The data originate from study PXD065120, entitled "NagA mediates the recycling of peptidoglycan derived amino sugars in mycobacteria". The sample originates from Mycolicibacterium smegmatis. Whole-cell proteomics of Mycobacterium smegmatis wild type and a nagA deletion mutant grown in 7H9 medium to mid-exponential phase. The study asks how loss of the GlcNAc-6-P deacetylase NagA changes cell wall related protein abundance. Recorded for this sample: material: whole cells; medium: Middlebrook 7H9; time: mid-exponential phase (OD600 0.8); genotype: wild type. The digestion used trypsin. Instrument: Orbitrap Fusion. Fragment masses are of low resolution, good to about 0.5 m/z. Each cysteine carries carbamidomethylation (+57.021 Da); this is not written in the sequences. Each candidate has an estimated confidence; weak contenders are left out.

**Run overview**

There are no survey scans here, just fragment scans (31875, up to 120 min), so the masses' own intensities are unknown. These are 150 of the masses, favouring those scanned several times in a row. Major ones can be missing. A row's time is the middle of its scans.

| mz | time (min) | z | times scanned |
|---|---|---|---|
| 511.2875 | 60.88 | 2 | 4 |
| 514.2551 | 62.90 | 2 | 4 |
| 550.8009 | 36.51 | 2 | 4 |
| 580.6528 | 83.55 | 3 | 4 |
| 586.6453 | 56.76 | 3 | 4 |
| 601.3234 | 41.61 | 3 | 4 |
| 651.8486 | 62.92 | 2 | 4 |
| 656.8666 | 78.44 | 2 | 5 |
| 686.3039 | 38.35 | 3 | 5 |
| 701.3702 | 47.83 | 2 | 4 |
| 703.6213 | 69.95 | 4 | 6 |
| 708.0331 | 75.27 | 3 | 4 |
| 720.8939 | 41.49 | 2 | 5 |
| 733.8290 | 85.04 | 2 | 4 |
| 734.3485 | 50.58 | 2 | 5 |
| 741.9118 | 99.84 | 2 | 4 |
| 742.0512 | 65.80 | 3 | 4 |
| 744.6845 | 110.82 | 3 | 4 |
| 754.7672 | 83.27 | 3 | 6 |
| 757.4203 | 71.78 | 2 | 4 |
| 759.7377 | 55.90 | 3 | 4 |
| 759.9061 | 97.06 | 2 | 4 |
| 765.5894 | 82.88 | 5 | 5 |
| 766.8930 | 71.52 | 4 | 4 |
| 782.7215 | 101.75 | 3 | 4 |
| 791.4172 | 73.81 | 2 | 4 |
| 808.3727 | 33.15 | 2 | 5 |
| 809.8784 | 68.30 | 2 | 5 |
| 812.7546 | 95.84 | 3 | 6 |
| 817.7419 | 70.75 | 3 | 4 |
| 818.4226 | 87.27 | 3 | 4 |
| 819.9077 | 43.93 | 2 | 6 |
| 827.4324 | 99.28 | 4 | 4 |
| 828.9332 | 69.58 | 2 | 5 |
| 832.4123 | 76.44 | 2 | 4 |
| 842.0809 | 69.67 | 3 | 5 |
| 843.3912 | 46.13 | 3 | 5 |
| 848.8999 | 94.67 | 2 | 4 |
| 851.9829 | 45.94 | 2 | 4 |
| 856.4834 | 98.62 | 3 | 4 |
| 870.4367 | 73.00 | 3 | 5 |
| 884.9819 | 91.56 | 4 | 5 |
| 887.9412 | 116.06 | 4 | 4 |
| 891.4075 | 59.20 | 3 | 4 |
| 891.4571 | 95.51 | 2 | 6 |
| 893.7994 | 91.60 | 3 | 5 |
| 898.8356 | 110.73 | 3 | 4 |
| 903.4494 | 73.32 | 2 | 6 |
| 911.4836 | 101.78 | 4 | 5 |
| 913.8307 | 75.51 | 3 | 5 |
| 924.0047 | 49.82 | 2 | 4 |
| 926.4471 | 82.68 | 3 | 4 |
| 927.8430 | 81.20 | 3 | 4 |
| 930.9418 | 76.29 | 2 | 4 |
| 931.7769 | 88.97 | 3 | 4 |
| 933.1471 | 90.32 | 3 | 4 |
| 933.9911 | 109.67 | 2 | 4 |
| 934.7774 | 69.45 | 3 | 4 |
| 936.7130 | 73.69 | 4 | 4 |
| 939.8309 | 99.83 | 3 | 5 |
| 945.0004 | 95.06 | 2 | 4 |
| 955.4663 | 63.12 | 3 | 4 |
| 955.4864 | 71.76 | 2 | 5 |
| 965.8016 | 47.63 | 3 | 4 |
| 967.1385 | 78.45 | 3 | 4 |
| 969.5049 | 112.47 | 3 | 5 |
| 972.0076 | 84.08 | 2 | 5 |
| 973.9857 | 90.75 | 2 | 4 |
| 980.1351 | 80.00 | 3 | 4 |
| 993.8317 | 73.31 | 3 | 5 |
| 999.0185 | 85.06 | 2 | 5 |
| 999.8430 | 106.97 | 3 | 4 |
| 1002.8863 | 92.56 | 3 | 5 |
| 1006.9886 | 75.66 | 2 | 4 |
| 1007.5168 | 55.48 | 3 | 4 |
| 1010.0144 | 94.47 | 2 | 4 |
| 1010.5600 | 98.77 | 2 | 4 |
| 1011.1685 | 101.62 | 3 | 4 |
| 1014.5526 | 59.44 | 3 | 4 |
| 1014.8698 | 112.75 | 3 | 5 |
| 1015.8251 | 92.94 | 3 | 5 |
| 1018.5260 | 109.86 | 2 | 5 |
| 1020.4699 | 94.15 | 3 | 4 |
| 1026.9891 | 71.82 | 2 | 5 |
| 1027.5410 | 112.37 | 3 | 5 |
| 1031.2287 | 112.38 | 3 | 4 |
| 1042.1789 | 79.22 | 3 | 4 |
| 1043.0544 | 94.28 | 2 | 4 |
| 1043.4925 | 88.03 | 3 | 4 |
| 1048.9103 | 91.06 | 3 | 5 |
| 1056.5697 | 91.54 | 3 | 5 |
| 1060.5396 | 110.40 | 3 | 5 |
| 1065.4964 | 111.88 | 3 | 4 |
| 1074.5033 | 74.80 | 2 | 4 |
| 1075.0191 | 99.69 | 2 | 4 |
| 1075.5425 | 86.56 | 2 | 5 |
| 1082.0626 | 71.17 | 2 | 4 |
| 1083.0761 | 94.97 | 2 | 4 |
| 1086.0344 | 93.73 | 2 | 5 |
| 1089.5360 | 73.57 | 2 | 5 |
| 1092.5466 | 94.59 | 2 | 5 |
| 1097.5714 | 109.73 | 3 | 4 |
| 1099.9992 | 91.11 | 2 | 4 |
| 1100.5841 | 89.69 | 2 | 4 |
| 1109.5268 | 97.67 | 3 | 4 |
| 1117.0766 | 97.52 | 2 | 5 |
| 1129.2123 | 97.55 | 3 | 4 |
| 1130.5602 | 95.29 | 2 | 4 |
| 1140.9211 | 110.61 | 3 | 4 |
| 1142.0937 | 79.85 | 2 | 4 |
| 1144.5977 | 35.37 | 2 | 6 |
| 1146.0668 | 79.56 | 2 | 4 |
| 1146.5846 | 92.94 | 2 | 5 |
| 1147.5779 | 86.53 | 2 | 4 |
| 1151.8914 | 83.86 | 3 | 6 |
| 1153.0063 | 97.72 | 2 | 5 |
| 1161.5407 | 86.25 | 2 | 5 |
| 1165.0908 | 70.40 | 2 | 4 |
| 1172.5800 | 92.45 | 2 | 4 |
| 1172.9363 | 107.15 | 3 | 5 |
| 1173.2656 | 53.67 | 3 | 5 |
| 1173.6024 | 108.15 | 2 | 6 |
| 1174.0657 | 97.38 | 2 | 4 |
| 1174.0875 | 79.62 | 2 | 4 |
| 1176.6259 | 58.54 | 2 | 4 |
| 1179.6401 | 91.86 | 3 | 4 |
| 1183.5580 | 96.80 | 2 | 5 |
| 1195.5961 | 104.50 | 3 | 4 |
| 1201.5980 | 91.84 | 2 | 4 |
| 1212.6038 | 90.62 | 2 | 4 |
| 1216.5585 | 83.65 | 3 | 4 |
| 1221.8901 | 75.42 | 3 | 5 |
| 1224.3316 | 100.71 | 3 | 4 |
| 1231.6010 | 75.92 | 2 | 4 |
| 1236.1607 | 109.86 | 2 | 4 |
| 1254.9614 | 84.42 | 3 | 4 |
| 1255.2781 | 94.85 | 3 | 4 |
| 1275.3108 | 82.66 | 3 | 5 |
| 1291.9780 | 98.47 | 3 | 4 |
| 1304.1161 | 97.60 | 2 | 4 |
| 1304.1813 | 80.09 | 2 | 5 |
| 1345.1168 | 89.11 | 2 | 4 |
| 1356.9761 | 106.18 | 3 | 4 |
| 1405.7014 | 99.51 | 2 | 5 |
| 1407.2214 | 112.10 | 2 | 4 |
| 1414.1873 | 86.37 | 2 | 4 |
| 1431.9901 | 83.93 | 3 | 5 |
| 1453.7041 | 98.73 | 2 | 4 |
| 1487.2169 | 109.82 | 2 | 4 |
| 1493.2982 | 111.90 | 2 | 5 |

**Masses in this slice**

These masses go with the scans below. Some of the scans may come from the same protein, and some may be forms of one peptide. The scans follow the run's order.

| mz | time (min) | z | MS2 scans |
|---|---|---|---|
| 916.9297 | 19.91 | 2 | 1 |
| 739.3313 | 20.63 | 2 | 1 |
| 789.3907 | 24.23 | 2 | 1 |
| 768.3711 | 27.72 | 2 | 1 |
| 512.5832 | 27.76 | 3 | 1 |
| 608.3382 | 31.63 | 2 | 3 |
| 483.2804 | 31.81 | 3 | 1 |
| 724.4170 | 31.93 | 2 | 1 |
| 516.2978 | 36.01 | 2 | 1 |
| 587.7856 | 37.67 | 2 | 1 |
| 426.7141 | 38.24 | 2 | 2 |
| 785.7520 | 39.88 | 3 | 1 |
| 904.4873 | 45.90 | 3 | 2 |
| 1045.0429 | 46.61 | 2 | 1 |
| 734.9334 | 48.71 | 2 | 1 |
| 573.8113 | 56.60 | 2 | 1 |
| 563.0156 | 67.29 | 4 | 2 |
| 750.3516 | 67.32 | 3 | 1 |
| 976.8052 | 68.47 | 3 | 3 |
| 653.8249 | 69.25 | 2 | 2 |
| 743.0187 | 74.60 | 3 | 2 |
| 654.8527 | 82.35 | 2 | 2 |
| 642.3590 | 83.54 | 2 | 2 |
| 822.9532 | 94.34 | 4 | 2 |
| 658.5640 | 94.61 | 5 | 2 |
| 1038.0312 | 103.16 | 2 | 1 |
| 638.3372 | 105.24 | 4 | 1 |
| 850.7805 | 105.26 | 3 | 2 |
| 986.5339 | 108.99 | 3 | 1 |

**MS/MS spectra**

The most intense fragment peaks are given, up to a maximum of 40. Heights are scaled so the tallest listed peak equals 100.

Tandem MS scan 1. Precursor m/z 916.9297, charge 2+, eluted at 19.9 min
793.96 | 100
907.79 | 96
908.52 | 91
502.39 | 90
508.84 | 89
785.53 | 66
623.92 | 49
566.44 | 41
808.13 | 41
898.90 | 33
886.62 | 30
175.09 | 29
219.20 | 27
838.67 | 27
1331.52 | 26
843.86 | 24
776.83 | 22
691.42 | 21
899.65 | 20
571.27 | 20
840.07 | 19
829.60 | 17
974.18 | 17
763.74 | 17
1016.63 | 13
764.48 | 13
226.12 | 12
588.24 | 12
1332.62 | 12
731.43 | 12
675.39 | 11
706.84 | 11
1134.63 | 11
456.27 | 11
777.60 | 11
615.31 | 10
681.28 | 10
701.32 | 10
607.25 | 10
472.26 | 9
Possible identities:
- FVPQDDDERNDKQAR | secure, 99%
Source protein: 6-phosphogluconolactonase (pgl, A0QWX6)
Annotated peaks: 175.09 is y1, 502.39 is y4, 731.43 is y6, 1016.63 is y8, 508.84 is y8 2+, 566.44 is y9 2+, 623.92 is y10 2+, 681.28 is y11 2+, 793.96 is y13 2+, 843.86 is y14 2+, 472.26 is b4, 1331.52 is b11, 219.20 is a2, 907.79 is prec-H2O 2+, 1332.62 is b11 iso1

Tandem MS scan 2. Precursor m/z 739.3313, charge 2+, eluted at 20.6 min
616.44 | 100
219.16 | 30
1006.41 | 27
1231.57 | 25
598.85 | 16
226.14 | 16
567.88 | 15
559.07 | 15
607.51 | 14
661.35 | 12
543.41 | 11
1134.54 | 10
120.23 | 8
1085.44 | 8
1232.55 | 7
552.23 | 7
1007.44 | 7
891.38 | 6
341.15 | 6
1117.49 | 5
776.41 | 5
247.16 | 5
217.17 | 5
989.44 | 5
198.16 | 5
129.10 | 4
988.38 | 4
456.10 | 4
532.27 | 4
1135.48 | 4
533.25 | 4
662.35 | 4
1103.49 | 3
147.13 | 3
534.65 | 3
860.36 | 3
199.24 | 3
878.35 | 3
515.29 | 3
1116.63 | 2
Compared with scan 1, this peptide measures about 355.20 Da lighter. Moved by the same mass, divided by the ion's charge: scan 1's y4 to 147.13 (y1 here), y8 to 661.35 (y5 here), y13 2+ to 616.44 (y10 2+ here).
Possible identities:
- FVPQDDDERNDK | secure, 99%
Source protein: 6-phosphogluconolactonase (pgl, A0QWX6)
Annotated peaks: 147.13 is y1, 532.27 is y4, 661.35 is y5, 776.41 is y6, 891.38 is y7, 1006.41 is y8, 1134.54 is y9, 567.88 is y9 2+, 1231.57 is y10, 616.44 is y10 2+, 247.16 is b2, 129.10 is y1-H2O, 515.29 is y4-NH3, 988.38 is y8-H2O, 989.44 is y8-NH3, 1117.49 is y9-NH3, 607.51 is y10-H2O 2+, 1085.44 is b9-NH3, 219.16 is a2, 662.35 is y5 iso1, 1007.44 is y8 iso1, 1135.48 is y9 iso1, 1232.55 is y10 iso1

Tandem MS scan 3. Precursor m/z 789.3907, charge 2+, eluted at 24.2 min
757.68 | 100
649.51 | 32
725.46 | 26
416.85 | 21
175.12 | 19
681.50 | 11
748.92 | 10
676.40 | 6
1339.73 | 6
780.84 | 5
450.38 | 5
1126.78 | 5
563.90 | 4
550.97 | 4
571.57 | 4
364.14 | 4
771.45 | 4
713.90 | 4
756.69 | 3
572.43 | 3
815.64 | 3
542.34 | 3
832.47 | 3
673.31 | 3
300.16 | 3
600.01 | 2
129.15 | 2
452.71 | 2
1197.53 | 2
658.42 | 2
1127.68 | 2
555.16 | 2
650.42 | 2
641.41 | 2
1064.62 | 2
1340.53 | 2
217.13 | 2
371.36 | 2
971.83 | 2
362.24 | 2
Possible identities:
- TDM[Oxidation]APVDRPEFKR | secure, 99%
Source protein: Sorbitol utilization protein SOU2 (MSMEG_3604, A0QYB9)
Annotated peaks: 175.12 is y1, 450.38 is y3, 676.40 is y5, 832.47 is y6, 416.85 is y6 2+, 681.50 is y11 2+, 217.13 is b2, 364.14 is b3, 658.42 is y5-H2O

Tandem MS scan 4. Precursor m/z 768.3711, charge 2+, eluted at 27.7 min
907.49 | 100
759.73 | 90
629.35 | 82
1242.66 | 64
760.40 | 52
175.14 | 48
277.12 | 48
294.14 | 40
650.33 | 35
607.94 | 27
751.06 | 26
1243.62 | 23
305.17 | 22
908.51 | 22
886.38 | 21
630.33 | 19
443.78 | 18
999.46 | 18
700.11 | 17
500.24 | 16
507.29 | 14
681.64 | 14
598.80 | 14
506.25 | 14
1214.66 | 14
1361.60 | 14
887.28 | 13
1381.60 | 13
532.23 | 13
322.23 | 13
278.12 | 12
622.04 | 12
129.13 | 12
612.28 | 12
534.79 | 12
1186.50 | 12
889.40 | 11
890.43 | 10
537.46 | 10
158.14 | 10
Possible identities:
- HRYGDQEISQFR | secure, 99%
Source protein: Acetyl-CoA acetyltransferase (MSMEG_6008, A0R4Z5)
Annotated peaks: 175.14 is y1, 322.23 is y2, 537.46 is y4, 650.33 is y5, 907.49 is y7, 1242.66 is y10, 622.04 is y10 2+, 700.11 is y11 2+, 294.14 is b2, 629.35 is b5, 886.38 is b7, 443.78 is b7 2+, 999.46 is b8, 500.24 is b8 2+, 1214.66 is b10, 607.94 is b10 2+, 1361.60 is b11, 158.14 is y1-NH3, 305.17 is y2-NH3, 889.40 is y7-H2O, 1381.60 is y11-NH3, 277.12 is b2-NH3, 612.28 is b5-NH3, 759.73 is prec-H2O 2+, 630.33 is b5 iso1, 887.28 is b7 iso1, 908.51 is y7 iso1, 1243.62 is y10 iso1

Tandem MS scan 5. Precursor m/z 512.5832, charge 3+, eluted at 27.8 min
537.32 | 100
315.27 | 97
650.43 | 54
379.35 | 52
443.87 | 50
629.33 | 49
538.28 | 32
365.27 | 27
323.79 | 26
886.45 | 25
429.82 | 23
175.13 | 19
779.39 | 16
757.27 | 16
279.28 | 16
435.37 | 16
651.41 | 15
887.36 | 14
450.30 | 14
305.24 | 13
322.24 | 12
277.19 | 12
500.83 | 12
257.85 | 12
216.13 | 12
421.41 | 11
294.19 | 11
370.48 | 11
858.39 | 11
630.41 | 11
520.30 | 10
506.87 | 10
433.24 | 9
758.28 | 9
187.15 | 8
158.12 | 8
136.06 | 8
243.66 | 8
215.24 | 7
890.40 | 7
The same neutral mass as scan 4, at another charge and at about the same time. The peaks in common include that scan's b2, b5, b7, b7 2+, y1, y2, y4 and y5.
Possible identities:
- HRYGDQEISQFR | secure, 99%
Source protein: Acetyl-CoA acetyltransferase (MSMEG_6008, A0R4Z5)
Annotated peaks: 175.13 is y1, 322.24 is y2, 450.30 is y3, 537.32 is y4, 650.43 is y5, 779.39 is y6, 294.19 is b2, 257.85 is b4 2+, 629.33 is b5, 315.27 is b5 2+, 757.27 is b6, 379.35 is b6 2+, 886.45 is b7, 443.87 is b7 2+, 158.12 is y1-NH3, 305.24 is y2-NH3, 433.24 is y3-NH3, 520.30 is y4-NH3, 890.40 is y7-NH3, 277.19 is b2-NH3, 506.87 is prec-H2O 3+, 136.06 is Y immonium, 538.28 is y4 iso1, 630.41 is b5 iso1, 651.41 is y5 iso1, 758.28 is b6 iso1, 887.36 is b7 iso1

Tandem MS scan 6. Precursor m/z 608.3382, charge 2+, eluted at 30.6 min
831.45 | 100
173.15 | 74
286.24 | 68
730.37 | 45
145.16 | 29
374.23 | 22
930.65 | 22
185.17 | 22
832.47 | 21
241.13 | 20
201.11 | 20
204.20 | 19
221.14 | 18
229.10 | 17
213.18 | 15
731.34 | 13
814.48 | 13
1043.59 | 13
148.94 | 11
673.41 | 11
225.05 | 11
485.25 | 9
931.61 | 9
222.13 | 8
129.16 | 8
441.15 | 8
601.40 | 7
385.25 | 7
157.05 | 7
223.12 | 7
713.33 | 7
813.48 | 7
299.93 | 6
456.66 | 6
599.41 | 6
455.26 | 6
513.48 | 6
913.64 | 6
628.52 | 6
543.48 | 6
Possible identities:
- TALVTGGNQGLGK | secure, 99%
Source protein: Sorbitol utilization protein SOU2 (MSMEG_3604, A0QYB9)
Annotated peaks: 204.20 is y2, 374.23 is y4, 673.41 is y7, 730.37 is y8, 831.45 is y9, 930.65 is y10, 1043.59 is y11, 173.15 is b2, 286.24 is b3, 385.25 is b4, 543.48 is b6, 129.16 is y1-H2O, 485.25 is y5-NH3, 713.33 is y8-NH3, 813.48 is y9-H2O, 913.64 is y10-NH3, 513.48 is y11-H2O 2+, 145.16 is a2, 814.48 is y9-NH3 or a9, 731.34 is y8 iso1, 832.47 is y9 iso1, 931.61 is y10 iso1

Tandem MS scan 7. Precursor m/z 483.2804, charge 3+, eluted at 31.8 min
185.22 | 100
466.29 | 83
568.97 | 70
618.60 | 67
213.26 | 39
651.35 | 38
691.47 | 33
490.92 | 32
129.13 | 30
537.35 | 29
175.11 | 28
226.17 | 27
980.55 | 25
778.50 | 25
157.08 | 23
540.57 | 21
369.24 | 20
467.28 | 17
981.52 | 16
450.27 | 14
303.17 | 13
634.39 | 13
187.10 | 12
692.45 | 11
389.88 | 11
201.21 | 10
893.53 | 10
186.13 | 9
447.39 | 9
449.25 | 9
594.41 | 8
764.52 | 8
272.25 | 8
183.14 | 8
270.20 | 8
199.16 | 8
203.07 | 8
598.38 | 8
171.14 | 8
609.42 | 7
Possible identities:
- LVVGVSDSPKPPPR | secure, 99%
Source protein: 6-phosphogluconolactonase (pgl, A0QWX6)
Annotated peaks: 175.11 is y1, 272.25 is y2, 466.29 is y4, 594.41 is y5, 691.47 is y6, 778.50 is y7, 389.88 is y7 2+, 893.53 is y8, 447.39 is y8 2+, 980.55 is y9, 490.92 is y9 2+, 568.97 is y11 2+, 618.60 is y12 2+, 213.26 is b2, 449.25 is y4-NH3, 609.42 is y12-H2O 2+, 450.27 is b5-H2O, 537.35 is b6-H2O, 185.22 is a2, 369.24 is y3 or b4, 540.57 is y10 2+ or b11 2+, 467.28 is y4 iso1, 692.45 is y6 iso1, 981.52 is y9 iso1

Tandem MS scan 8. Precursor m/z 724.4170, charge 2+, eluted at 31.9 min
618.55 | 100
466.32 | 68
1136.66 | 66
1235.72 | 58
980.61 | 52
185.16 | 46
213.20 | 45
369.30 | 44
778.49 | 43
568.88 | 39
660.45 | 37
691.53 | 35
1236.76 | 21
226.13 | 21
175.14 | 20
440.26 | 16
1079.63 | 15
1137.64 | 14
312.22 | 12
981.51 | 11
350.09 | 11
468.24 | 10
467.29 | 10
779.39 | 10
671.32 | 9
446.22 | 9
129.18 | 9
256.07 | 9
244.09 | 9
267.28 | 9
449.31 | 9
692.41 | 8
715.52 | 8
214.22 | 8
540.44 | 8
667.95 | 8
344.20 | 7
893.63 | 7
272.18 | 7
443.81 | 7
Same neutral mass as scan 7, at another charge and at about the same time. Shared peaks include that scan's y2, y4, y6, y7, y8, y9, y11 2+ and y12 2+.
Possible identities:
- LVVGVSDSPKPPPR | secure, 99%
Source protein: 6-phosphogluconolactonase (pgl, A0QWX6)
Annotated peaks: 175.14 is y1, 272.18 is y2, 466.32 is y4, 691.53 is y6, 778.49 is y7, 893.63 is y8, 980.61 is y9, 1136.66 is y11, 568.88 is y11 2+, 1235.72 is y12, 618.55 is y12 2+, 667.95 is y13 2+, 213.20 is b2, 312.22 is b3, 468.24 is b5, 449.31 is y4-NH3, 185.16 is a2, 440.26 is a5, 369.30 is y3 or b4, 1079.63 is y10 or b11, 715.52 is prec-H2O 2+, 467.29 is y4 iso1, 692.41 is y6 iso1, 779.39 is y7 iso1, 981.51 is y9 iso1, 1137.64 is y11 iso1, 1236.76 is y12 iso1

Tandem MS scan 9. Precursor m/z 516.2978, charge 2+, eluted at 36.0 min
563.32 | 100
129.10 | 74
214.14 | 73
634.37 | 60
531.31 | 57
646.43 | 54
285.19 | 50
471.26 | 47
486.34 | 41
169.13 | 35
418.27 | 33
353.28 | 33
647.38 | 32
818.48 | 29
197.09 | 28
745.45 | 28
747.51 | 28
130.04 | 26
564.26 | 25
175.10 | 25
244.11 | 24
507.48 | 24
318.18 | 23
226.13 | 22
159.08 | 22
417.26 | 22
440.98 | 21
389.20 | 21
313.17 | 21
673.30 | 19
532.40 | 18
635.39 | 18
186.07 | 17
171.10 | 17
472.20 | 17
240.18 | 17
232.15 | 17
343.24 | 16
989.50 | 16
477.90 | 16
Possible identities:
- VNALAPGYVK | probable, 90%
Source protein: Sorbitol utilization protein SOU2 (MSMEG_3604, A0QYB9)
Annotated peaks: 563.32 is y5, 634.37 is y6, 318.18 is y6 2+, 747.51 is y7, 818.48 is y8, 214.14 is b2, 285.19 is b3, 129.10 is y1-H2O, 197.09 is b2-NH3, 186.07 is a2, 507.48 is prec-H2O 2+, 564.26 is y5 iso1, 635.39 is y6 iso1

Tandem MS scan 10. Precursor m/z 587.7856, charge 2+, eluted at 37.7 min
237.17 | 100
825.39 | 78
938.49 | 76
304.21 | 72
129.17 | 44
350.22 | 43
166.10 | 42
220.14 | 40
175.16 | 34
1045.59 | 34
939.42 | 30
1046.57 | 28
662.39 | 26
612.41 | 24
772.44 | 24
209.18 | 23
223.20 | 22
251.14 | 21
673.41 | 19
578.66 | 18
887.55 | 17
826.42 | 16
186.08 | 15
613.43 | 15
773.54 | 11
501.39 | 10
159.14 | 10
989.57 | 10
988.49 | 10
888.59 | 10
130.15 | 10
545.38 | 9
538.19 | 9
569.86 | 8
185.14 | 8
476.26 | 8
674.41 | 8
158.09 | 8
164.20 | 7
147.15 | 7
Possible identities:
- VHIYWGDER | secure, 99%
Source protein: 6-phosphogluconolactonase (pgl, A0QWX6)
Annotated peaks: 175.16 is y1, 304.21 is y2, 476.26 is y4, 662.39 is y5, 825.39 is y6, 938.49 is y7, 538.19 is y8 2+, 237.17 is b2, 350.22 is b3, 158.09 is y1-NH3, 209.18 is a2, 578.66 is prec-H2O 2+, 159.14 is W immonium, 826.42 is y6 iso1, 939.42 is y7 iso1

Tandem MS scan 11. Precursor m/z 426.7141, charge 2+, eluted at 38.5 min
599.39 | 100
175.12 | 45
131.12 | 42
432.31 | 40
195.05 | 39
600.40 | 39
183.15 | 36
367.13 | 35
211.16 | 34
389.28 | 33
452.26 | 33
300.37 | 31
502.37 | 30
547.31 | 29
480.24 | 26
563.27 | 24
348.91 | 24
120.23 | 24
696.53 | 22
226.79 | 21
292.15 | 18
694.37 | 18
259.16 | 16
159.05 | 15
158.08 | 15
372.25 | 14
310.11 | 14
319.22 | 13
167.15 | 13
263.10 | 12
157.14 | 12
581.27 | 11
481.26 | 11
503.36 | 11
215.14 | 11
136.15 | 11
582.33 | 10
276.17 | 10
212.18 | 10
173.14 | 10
Possible identities:
- SAFDLSGR | secure, 99%
Source protein: Sorbitol utilization protein SOU2 (MSMEG_3604, A0QYB9)
Annotated peaks: 175.12 is y1, 319.22 is y3, 432.31 is y4, 547.31 is y5, 694.37 is y6, 159.05 is b2, 157.14 is y1-H2O, 158.08 is y1-NH3, 215.14 is y2-NH3, 131.12 is a2, 120.23 is F immonium

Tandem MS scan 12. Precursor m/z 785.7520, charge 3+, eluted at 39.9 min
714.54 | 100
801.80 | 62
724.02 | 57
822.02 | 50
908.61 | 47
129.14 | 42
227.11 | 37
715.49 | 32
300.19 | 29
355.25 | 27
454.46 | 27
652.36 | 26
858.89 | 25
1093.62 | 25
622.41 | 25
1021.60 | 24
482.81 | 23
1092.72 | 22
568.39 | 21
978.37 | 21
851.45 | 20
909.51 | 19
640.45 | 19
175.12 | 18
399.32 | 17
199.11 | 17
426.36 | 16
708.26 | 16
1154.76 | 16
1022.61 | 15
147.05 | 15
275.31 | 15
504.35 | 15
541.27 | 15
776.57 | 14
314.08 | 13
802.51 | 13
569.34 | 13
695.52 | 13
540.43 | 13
Possible identities:
- ADPEKVNPNGGAIALGHPLGATGAK | secure, 99%
Source protein: Acetyl-CoA acetyltransferase (MSMEG_6008, A0R4Z5)
Annotated peaks: 275.31 is y3, 504.35 is y6, 714.54 is y8, 908.61 is y10, 1021.60 is y11, 1092.72 is y12, 801.80 is y18 2+, 858.89 is y19 2+, 724.02 is y23 3+, 541.27 is b5, 640.45 is b6, 540.43 is b11 2+, 129.14 is y1-H2O, 622.41 is b6-H2O, 851.45 is b8 or y9, 715.49 is y8 iso1, 909.51 is y10 iso1

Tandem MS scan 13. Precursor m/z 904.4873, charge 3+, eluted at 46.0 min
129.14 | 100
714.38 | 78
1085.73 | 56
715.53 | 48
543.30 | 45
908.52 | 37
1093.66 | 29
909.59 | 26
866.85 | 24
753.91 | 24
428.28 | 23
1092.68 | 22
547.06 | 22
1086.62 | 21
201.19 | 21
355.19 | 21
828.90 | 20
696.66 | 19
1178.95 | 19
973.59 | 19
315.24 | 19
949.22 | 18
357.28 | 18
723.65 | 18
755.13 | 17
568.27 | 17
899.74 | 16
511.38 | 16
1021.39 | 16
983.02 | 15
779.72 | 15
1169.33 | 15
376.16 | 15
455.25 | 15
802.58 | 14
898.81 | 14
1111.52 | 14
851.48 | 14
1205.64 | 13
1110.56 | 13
Against scan 12, this peptide measures about 356.21 Da heavier. The peaks in common include that scan's y8, y10 and y12.
Possible identities:
- DLKADPEKVNPNGGAIALGHPLGATGAK | probable, 90%
Source protein: Acetyl-CoA acetyltransferase (MSMEG_6008, A0R4Z5)
Annotated peaks: 376.16 is y4, 714.38 is y8, 851.48 is y9, 908.52 is y10, 511.38 is y11 2+, 1092.68 is y12, 1205.64 is y13, 357.28 is b3, 428.28 is b4, 543.30 is b5, 1110.56 is b10, 753.91 is b15 2+, 129.14 is y1-H2O, 1093.66 is b10-NH3, 201.19 is a2 or y2-NH3, 547.06 is y12 2+ or b10-H2O 2+, 898.81 is prec-H2O 3+, 909.59 is y10 iso1

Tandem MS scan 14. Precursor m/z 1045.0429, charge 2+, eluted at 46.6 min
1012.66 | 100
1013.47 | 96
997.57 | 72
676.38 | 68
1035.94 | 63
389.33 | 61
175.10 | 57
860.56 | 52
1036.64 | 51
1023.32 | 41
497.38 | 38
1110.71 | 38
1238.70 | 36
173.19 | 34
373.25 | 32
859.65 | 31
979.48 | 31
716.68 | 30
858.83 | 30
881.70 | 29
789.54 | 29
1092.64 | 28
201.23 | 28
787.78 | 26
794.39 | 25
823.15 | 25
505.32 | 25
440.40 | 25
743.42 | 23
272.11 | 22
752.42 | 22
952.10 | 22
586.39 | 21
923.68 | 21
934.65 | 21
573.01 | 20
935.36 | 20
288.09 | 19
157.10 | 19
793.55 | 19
Possible identities:
- TAAEAAAAGHQLHAITADITR | secure, 99%
Source protein: Sorbitol utilization protein SOU2 (MSMEG_3604, A0QYB9)
Annotated peaks: 175.10 is y1, 389.33 is y3, 676.38 is y6, 789.54 is y7, 860.56 is y8, 997.57 is y9, 1110.71 is y10, 1238.70 is y11, 752.42 is y14 2+, 923.68 is y18 2+, 173.19 is b2, 373.25 is b4, 586.39 is b7, 979.48 is b11, 1092.64 is b12, 793.55 is b17 2+, 157.10 is y1-H2O, 743.42 is y14-H2O 2+, 497.38 is b6-H2O, 1035.94 is prec-H2O 2+

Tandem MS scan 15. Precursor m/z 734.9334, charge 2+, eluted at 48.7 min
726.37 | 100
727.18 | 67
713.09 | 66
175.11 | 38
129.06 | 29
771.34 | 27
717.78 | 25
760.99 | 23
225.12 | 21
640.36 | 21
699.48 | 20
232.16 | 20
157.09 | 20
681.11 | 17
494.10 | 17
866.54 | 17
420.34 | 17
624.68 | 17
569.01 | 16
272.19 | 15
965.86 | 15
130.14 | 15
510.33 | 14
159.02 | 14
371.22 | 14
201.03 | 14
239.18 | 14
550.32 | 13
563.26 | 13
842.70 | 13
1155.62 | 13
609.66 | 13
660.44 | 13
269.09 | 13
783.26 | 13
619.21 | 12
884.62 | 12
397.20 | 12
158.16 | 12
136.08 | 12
Possible identities:
- RITLTLPAVQNSR | secure, 99%
Source protein: 6-phosphogluconolactonase (pgl, A0QWX6)
Annotated peaks: 175.11 is y1, 771.34 is y7, 884.62 is y8, 371.22 is b3, 866.54 is b8, 157.09 is y1-H2O, 129.06 is a1, 726.37 is prec-H2O 2+

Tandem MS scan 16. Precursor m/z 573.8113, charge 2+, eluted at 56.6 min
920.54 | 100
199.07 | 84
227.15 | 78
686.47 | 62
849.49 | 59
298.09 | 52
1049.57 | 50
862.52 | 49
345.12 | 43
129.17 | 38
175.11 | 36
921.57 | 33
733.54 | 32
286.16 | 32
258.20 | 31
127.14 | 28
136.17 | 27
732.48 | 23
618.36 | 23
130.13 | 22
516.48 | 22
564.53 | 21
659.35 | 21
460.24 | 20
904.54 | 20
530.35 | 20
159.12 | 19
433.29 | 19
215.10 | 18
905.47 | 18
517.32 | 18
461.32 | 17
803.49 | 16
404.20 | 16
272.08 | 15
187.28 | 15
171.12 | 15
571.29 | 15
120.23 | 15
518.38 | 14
Possible identities:
- PEAYIIDAVR | secure, 99%
Source protein: Acetyl-CoA acetyltransferase (MSMEG_6008, A0R4Z5)
Annotated peaks: 175.11 is y1, 345.12 is y3, 460.24 is y4, 686.47 is y6, 849.49 is y7, 920.54 is y8, 1049.57 is y9, 227.15 is b2, 298.09 is b3, 516.48 is y9-H2O 2+, 199.07 is a2, 433.29 is a4, 659.35 is a6, 136.17 is Y immonium, 921.57 is y8 iso1

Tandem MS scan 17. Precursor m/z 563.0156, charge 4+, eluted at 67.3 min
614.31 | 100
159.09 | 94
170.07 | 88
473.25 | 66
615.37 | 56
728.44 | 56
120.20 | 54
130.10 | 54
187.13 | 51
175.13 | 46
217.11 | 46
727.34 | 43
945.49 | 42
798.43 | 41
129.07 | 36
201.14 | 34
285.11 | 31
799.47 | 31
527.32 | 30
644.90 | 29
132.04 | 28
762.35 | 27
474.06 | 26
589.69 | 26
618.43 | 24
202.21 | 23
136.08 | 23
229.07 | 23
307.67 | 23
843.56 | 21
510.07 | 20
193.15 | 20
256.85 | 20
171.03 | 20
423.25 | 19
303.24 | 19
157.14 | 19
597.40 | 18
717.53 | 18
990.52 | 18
Possible identities:
- WDISREEMEQFALSSHQR | probable, 90%
Source protein: Acetyl-CoA acetyltransferase (MSMEG_6008, A0R4Z5)
Annotated peaks: 175.13 is y1, 303.24 is y2, 527.32 is y4, 614.31 is y5, 307.67 is y5 2+, 727.34 is y6, 798.43 is y7, 945.49 is y8, 473.25 is y8 2+, 157.14 is y1-H2O, 423.25 is y3-NH3, 717.53 is b11-H2O 2+, 120.20 is F immonium, 159.09 is W immonium

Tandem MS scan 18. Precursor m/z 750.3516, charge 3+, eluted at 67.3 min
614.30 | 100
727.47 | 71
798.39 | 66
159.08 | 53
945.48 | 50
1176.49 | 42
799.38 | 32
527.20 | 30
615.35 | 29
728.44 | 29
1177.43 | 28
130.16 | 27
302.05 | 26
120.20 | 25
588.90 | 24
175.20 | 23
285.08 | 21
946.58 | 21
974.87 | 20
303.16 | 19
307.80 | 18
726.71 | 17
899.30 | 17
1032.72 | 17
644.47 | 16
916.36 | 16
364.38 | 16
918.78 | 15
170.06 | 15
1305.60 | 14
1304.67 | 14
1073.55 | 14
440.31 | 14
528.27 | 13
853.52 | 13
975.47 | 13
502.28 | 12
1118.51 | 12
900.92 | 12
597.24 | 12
The same neutral mass as scan 17, in a different charge state and at about the same time. Shared peaks include scan 17's y1, y2, y4, y5, y5 2+, y6, y7 and y8.
Possible identities:
- WDISREEMEQFALSSHQR | secure, 99%
Source protein: Acetyl-CoA acetyltransferase (MSMEG_6008, A0R4Z5)
Annotated peaks: 175.20 is y1, 303.16 is y2, 440.31 is y3, 527.20 is y4, 614.30 is y5, 307.80 is y5 2+, 727.47 is y6, 364.38 is y6 2+, 798.39 is y7, 945.48 is y8, 1073.55 is y9, 974.87 is y16 2+, 302.05 is b2, 502.28 is b4, 916.36 is b7, 1176.49 is b9, 588.90 is b9 2+, 1304.67 is b10, 726.71 is b11 2+, 597.24 is y5-NH3, 899.30 is b7-NH3, 285.08 is y2-H2O or b2-NH3, 120.20 is F immonium, 159.08 is W immonium, 528.27 is y4 iso1, 615.35 is y5 iso1, 728.44 is y6 iso1, 799.38 is y7 iso1, 946.58 is y8 iso1, 1177.43 is b9 iso1, 1305.60 is b10 iso1

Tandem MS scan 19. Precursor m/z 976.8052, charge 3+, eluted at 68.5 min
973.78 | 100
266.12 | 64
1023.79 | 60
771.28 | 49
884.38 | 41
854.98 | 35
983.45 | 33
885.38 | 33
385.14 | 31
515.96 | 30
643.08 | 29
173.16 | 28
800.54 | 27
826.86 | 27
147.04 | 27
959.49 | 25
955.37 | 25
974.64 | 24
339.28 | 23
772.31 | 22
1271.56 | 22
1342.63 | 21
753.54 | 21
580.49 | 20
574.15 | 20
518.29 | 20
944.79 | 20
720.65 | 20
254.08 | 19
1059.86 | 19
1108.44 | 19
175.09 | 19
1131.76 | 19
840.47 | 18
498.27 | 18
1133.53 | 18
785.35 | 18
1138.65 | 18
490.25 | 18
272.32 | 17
Possible identities:
- AGHFDNEIVPVGDFGVDEGPRETTLEK | probable, 90%
Source protein: Acetyl-CoA acetyltransferase (MSMEG_6008, A0R4Z5)
Annotated peaks: 147.04 is y1, 490.25 is y4, 515.96 is y9 2+, 580.49 is y10 2+, 973.78 is y18 2+, 266.12 is b3, 771.28 is b7, 884.38 is b8, 983.45 is b9, 385.14 is a4, 772.31 is b7 iso1

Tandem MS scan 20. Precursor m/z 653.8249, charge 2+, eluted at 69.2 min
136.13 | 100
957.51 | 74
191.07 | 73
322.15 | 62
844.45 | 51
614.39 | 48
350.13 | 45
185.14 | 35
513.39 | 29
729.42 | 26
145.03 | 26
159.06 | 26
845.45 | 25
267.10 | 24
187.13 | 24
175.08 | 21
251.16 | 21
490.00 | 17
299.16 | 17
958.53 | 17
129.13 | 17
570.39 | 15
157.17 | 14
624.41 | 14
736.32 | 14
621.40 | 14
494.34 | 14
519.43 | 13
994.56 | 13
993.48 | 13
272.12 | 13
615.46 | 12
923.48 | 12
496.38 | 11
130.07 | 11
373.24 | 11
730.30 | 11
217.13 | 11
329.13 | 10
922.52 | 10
Possible identities:
- YWIDDTPQLR | secure, 99%
Source protein: Sorbitol utilization protein SOU2 (MSMEG_3604, A0QYB9)
Annotated peaks: 175.08 is y1, 513.39 is y4, 614.39 is y5, 729.42 is y6, 844.45 is y7, 957.51 is y8, 350.13 is b2, 157.17 is y1-H2O, 496.38 is y4-NH3, 322.15 is a2, 159.06 is W immonium, 615.46 is y5 iso1, 730.30 is y6 iso1, 845.45 is y7 iso1, 958.53 is y8 iso1

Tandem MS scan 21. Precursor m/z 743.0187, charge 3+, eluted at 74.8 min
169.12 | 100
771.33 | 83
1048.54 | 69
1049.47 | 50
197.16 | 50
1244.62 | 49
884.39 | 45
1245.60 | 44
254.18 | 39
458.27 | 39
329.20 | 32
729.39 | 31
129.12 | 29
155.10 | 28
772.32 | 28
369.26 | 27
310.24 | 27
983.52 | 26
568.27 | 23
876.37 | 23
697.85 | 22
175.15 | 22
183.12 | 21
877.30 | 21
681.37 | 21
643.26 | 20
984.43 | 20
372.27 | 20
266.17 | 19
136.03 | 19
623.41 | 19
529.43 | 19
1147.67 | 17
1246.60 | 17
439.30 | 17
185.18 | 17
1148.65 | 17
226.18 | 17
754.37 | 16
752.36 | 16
Compared with scan 19, this peptide measures about 701.36 Da lighter. Shared peaks include scan 19's b3, b7, b8 and b9.
Possible identities:
- AGHFDNEIVPVGDFGVDEGPR | secure, 99%
Source protein: Acetyl-CoA acetyltransferase (MSMEG_6008, A0R4Z5)
Annotated peaks: 175.15 is y1, 329.20 is y3, 458.27 is y4, 729.39 is y7, 876.37 is y8, 1048.54 is y10, 1147.67 is y11, 1244.62 is y12, 129.12 is b2, 266.17 is b3, 771.33 is b7, 884.39 is b8, 983.52 is b9, 254.18 is y2-H2O, 754.37 is b7-NH3, 772.32 is b7 iso1, 984.43 is b9 iso1, 1049.47 is y10 iso1, 1245.60 is y12 iso1

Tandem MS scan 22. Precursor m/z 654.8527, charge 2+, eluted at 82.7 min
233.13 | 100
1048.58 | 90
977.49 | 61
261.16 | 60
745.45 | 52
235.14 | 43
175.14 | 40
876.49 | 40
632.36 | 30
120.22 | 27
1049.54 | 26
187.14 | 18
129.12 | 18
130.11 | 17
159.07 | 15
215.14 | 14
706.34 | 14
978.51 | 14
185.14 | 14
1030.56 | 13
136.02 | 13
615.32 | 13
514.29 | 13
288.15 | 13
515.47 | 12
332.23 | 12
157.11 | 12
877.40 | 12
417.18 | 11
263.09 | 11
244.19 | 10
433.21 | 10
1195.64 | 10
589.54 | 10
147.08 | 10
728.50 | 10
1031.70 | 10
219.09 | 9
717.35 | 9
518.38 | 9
Possible identities:
- LFATMLNTLER | secure, 99%
Source protein: Acetyl-CoA acetyltransferase (MSMEG_6008, A0R4Z5)
Annotated peaks: 175.14 is y1, 417.18 is y3, 518.38 is y4, 632.36 is y5, 745.45 is y6, 876.49 is y7, 977.49 is y8, 1048.58 is y9, 1195.64 is y10, 261.16 is b2, 332.23 is b3, 433.21 is b4, 157.11 is y1-H2O, 615.32 is y5-NH3, 728.50 is y6-NH3, 1030.56 is y9-H2O, 589.54 is y10-H2O 2+, 244.19 is b2-NH3, 233.13 is a2, 120.22 is F immonium, 877.40 is y7 iso1, 978.51 is y8 iso1, 1031.70 is y9-H2O iso1, 1049.54 is y9 iso1

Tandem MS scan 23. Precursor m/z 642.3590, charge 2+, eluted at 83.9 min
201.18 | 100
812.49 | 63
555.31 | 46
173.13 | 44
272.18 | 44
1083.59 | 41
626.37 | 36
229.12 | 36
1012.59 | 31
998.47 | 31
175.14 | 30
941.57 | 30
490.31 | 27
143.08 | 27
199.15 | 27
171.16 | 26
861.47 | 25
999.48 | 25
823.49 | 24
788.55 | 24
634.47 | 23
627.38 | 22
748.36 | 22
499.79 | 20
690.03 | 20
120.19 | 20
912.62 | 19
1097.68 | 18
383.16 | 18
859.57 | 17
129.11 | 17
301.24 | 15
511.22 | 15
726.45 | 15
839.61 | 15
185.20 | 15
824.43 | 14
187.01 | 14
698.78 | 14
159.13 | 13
Possible identities:
- SLAAEWAPLGIR | secure, 99%
Source protein: Sorbitol utilization protein SOU2 (MSMEG_3604, A0QYB9)
Annotated peaks: 175.14 is y1, 555.31 is y5, 626.37 is y6, 812.49 is y7, 941.57 is y8, 1012.59 is y9, 1083.59 is y10, 201.18 is b2, 272.18 is b3, 173.13 is a2, 159.13 is W immonium

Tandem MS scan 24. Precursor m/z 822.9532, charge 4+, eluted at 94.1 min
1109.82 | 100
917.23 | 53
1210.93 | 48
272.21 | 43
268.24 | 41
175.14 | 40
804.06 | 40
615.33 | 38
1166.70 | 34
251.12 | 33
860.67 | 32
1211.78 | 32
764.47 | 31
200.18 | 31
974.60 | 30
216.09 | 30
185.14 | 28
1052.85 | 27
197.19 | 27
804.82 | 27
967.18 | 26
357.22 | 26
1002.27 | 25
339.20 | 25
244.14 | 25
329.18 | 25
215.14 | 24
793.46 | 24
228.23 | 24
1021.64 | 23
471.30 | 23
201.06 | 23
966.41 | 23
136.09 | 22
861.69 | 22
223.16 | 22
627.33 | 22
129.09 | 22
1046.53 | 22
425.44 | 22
Possible identities:
- LTAALASQISDGASAVLLASEQAVKEHNLKPR | secure, 99%
Source protein: Acetyl-CoA acetyltransferase (MSMEG_6008, A0R4Z5)
Annotated peaks: 175.14 is y1, 272.21 is y2, 627.33 is y5, 764.47 is y6, 1021.64 is y8, 804.06 is y14 2+, 860.67 is y15 2+, 917.23 is y16 2+, 966.41 is y17 2+, 1002.27 is y18 2+, 1109.82 is y21 2+, 1210.93 is y23 2+, 215.14 is b2, 357.22 is b4, 197.19 is b2-H2O, 268.24 is b3-H2O, 339.20 is b4-H2O, 329.18 is a4

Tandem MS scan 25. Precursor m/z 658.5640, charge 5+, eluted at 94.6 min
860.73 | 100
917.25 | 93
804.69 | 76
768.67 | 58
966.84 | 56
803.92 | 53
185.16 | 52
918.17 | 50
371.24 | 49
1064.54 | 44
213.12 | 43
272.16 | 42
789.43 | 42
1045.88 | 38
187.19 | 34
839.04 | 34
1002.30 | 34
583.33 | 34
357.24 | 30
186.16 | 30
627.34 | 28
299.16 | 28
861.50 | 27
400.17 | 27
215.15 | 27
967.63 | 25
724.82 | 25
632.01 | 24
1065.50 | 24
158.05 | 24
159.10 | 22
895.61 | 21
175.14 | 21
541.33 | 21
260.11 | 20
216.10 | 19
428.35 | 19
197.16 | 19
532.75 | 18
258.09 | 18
The same neutral mass as scan 24, in a different charge state. Recurring here: that scan's y1, y2, y5, y14 2+, y15 2+, y16 2+, y17 2+ and y18 2+.
Possible identities:
- LTAALASQISDGASAVLLASEQAVKEHNLKPR | probable, 90%
Source protein: Acetyl-CoA acetyltransferase (MSMEG_6008, A0R4Z5)
Annotated peaks: 175.14 is y1, 272.16 is y2, 400.17 is y3, 627.34 is y5, 724.82 is y12 2+, 768.67 is y13 2+, 803.92 is y14 2+, 860.73 is y15 2+, 917.25 is y16 2+, 966.84 is y17 2+, 1002.30 is y18 2+, 1045.88 is y19 2+, 215.15 is b2, 357.24 is b4, 541.33 is b6, 158.05 is y1-NH3, 197.16 is b2-H2O, 187.19 is a2, 258.09 is a3

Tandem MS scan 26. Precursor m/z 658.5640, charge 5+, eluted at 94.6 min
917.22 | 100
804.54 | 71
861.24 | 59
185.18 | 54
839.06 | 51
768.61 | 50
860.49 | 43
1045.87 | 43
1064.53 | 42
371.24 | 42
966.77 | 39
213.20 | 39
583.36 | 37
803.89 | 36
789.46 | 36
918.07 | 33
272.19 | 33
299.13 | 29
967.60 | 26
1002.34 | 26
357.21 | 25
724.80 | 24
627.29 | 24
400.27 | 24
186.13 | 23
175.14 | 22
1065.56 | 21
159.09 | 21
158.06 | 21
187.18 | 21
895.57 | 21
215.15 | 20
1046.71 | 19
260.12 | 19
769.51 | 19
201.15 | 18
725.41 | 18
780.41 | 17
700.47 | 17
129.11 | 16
Same precursor as scan 25 and at about the same time. Shared peaks include scan 25's y5, y13 2+, y14 2+, y15 2+, y16 2+, y17 2+, y18 2+ and y19 2+.
Possible identities:
- LTAALASQISDGASAVLLASEQAVKEHNLKPR | probable, 90%
Source protein: Acetyl-CoA acetyltransferase (MSMEG_6008, A0R4Z5)
Annotated peaks: 175.14 is y1, 272.19 is y2, 400.27 is y3, 627.29 is y5, 768.61 is y13 2+, 803.89 is y14 2+, 860.49 is y15 2+, 917.22 is y16 2+, 966.77 is y17 2+, 1002.34 is y18 2+, 1045.87 is y19 2+, 215.15 is b2, 357.21 is b4, 158.06 is y1-NH3

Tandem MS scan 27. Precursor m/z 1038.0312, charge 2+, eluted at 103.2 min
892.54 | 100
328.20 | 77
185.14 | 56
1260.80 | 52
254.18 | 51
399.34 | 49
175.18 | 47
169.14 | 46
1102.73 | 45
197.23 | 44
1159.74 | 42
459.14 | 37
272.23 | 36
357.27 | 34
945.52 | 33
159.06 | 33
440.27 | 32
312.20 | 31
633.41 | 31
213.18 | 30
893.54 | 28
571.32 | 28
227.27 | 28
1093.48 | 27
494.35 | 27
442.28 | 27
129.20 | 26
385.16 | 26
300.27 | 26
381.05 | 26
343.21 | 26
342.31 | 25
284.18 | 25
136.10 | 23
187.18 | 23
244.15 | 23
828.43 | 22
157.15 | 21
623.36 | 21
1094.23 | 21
Possible identities:
- GADPVMMLTGPIPATEYALK | secure, 99%
Source protein: Acetyl-CoA acetyltransferase (MSMEG_6008, A0R4Z5)
Annotated peaks: 494.35 is y4, 623.36 is y5, 892.54 is y8, 1102.73 is y10, 1159.74 is y11, 1260.80 is y12, 244.15 is b3, 440.27 is b5, 571.32 is b6, 129.20 is b2 or y1-H2O, 136.10 is Y immonium, 893.54 is y8 iso1

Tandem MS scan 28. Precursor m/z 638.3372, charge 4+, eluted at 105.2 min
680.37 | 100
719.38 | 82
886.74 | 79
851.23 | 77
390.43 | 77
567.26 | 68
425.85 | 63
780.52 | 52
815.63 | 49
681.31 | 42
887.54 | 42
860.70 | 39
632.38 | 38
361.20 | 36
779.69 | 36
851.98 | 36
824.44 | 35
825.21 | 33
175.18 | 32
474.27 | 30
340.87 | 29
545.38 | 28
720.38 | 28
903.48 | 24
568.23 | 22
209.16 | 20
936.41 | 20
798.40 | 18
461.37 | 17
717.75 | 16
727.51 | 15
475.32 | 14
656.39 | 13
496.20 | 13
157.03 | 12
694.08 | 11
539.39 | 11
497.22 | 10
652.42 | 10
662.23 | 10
Possible identities:
- HADTAALVAAAGDRLVDAISSAIGER | secure, 99%
Source protein: 6-phosphogluconolactonase (pgl, A0QWX6)
Annotated peaks: 175.18 is y1, 361.20 is y3, 474.27 is y4, 545.38 is y5, 632.38 is y6, 719.38 is y7, 903.48 is y9, 694.08 is y13 2+, 779.69 is y15 2+, 815.63 is y16 2+, 851.23 is y17 2+, 886.74 is y18 2+, 936.41 is y19 2+, 209.16 is b2, 496.20 is b5, 567.26 is b6, 680.37 is b7, 340.87 is b7 2+, 390.43 is b8 2+, 425.85 is b9 2+, 461.37 is b10 2+, 717.75 is b15 2+, 824.44 is b17 2+, 662.23 is y20 3+ or b7-H2O, 568.23 is b6 iso1, 681.31 is b7 iso1, 720.38 is y7 iso1

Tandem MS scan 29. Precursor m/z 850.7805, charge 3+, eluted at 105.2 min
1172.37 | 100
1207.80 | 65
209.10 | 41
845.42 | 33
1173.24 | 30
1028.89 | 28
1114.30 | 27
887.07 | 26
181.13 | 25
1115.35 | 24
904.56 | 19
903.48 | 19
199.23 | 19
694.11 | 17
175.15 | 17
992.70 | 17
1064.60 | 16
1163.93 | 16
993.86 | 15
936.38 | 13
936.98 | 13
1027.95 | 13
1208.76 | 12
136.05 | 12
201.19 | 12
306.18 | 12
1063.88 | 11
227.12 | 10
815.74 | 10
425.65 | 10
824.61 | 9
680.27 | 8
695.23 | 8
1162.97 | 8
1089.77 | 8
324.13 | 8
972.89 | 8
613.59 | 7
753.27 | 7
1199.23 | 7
The same neutral mass as scan 28, at another charge and at about the same time. Recurring here: that scan's b2, b7, b9 2+, b17 2+, y1, y9, y13 2+ and y19 2+.
Possible identities:
- HADTAALVAAAGDRLVDAISSAIGER | probable, 90%
Source protein: 6-phosphogluconolactonase (pgl, A0QWX6)
Annotated peaks: 175.15 is y1, 903.48 is y9, 694.11 is y13 2+, 936.38 is y19 2+, 1027.95 is y21 2+, 1063.88 is y22 2+, 1114.30 is y23 2+, 209.10 is b2, 324.13 is b3, 680.27 is b7, 425.65 is b9 2+, 824.61 is b17 2+, 306.18 is b3-H2O, 181.13 is a2 or y3 2+, 815.74 is y16 2+ or b17-H2O 2+, 992.70 is y20 2+ or b11

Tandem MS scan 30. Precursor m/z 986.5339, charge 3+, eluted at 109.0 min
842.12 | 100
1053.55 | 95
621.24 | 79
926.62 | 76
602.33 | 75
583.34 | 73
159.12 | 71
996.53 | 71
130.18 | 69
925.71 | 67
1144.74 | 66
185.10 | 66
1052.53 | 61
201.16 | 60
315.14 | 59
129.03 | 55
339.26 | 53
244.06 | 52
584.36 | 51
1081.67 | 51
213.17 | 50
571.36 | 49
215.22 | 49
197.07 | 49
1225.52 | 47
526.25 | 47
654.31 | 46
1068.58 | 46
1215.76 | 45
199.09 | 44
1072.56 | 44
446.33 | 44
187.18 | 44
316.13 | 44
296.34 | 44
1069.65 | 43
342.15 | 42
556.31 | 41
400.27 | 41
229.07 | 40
Possible identities:
- KTGLSIDDIDTVEINEAFAPVVLAWIK | probable, 90%
Source protein: Acetyl-CoA acetyltransferase (MSMEG_6008, A0R4Z5)
Annotated peaks: 446.33 is y3, 925.71 is y8, 996.53 is y9, 400.27 is b4, 129.03 is y1-H2O, 159.12 is W immonium

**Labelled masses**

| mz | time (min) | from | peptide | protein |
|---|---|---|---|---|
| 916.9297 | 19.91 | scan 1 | FVPQDDDERNDKQAR | pgl |
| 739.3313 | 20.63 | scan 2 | FVPQDDDERNDK | pgl |
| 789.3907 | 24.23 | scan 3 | TDM[Oxidation]APVDRPEFKR | Sorbitol utilization protein SOU2 (A0QYB9) |
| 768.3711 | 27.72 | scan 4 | HRYGDQEISQFR | Acetyl-CoA acetyltransferase (A0R4Z5) |
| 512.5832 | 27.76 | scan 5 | HRYGDQEISQFR | Acetyl-CoA acetyltransferase (A0R4Z5) |
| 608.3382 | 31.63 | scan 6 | TALVTGGNQGLGK | Sorbitol utilization protein SOU2 (A0QYB9) |
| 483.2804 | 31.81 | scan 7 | LVVGVSDSPKPPPR | pgl |
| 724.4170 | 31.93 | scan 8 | LVVGVSDSPKPPPR | pgl |
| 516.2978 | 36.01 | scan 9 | VNALAPGYVK | Sorbitol utilization protein SOU2 (A0QYB9) |
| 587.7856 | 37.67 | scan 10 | VHIYWGDER | pgl |
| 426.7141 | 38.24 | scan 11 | SAFDLSGR | Sorbitol utilization protein SOU2 (A0QYB9) |
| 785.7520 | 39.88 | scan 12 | ADPEKVNPNGGAIALGHPLGATGAK | Acetyl-CoA acetyltransferase (A0R4Z5) |
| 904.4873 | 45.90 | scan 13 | DLKADPEKVNPNGGAIALGHPLGATGAK | Acetyl-CoA acetyltransferase (A0R4Z5) |
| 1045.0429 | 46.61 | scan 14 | TAAEAAAAGHQLHAITADITR | Sorbitol utilization protein SOU2 (A0QYB9) |
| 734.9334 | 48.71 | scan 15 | RITLTLPAVQNSR | pgl |
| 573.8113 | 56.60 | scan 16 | PEAYIIDAVR | Acetyl-CoA acetyltransferase (A0R4Z5) |
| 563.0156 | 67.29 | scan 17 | WDISREEMEQFALSSHQR | Acetyl-CoA acetyltransferase (A0R4Z5) |
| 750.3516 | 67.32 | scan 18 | WDISREEMEQFALSSHQR | Acetyl-CoA acetyltransferase (A0R4Z5) |
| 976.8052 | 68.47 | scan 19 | AGHFDNEIVPVGDFGVDEGPRETTLEK | Acetyl-CoA acetyltransferase (A0R4Z5) |
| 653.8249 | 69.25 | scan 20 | YWIDDTPQLR | Sorbitol utilization protein SOU2 (A0QYB9) |
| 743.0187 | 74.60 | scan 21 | AGHFDNEIVPVGDFGVDEGPR | Acetyl-CoA acetyltransferase (A0R4Z5) |
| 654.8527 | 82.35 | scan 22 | LFATMLNTLER | Acetyl-CoA acetyltransferase (A0R4Z5) |
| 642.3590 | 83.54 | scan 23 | SLAAEWAPLGIR | Sorbitol utilization protein SOU2 (A0QYB9) |
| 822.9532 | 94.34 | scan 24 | LTAALASQISDGASAVLLASEQAVKEHNLKPR | Acetyl-CoA acetyltransferase (A0R4Z5) |
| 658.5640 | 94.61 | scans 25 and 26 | LTAALASQISDGASAVLLASEQAVKEHNLKPR | Acetyl-CoA acetyltransferase (A0R4Z5) |
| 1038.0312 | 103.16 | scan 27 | GADPVMMLTGPIPATEYALK | Acetyl-CoA acetyltransferase (A0R4Z5) |
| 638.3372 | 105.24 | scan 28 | HADTAALVAAAGDRLVDAISSAIGER | pgl |
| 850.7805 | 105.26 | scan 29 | HADTAALVAAAGDRLVDAISSAIGER | pgl |
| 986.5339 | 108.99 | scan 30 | KTGLSIDDIDTVEINEAFAPVVLAWIK | Acetyl-CoA acetyltransferase (A0R4Z5) |

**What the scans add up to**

- Scans 1, 2, 7, 8, 10, 15, 28 and 29: 6 peptides of 6-phosphogluconolactonase (pgl, A0QWX6). These scans cover residues 9-34, 66-89 and 168-194 of its 244 residues.
- Scans 3, 6, 9, 11, 14, 20 and 23: 7 peptides of Sorbitol utilization protein SOU2 (MSMEG_3604, A0QYB9). These scans cover residues 5-25, 51-71 and 175-219 of its 255 residues.
- Scans 4, 5, 12, 13, 16, 17, 18, 19, 21, 22, 24, 25, 26, 27 and 30: 11 peptides of Acetyl-CoA acetyltransferase (MSMEG_6008, A0R4Z5). These scans cover residues 2-11, 148-159, 168-185, 192-218, 231-262 and 272-357 of its 382 residues.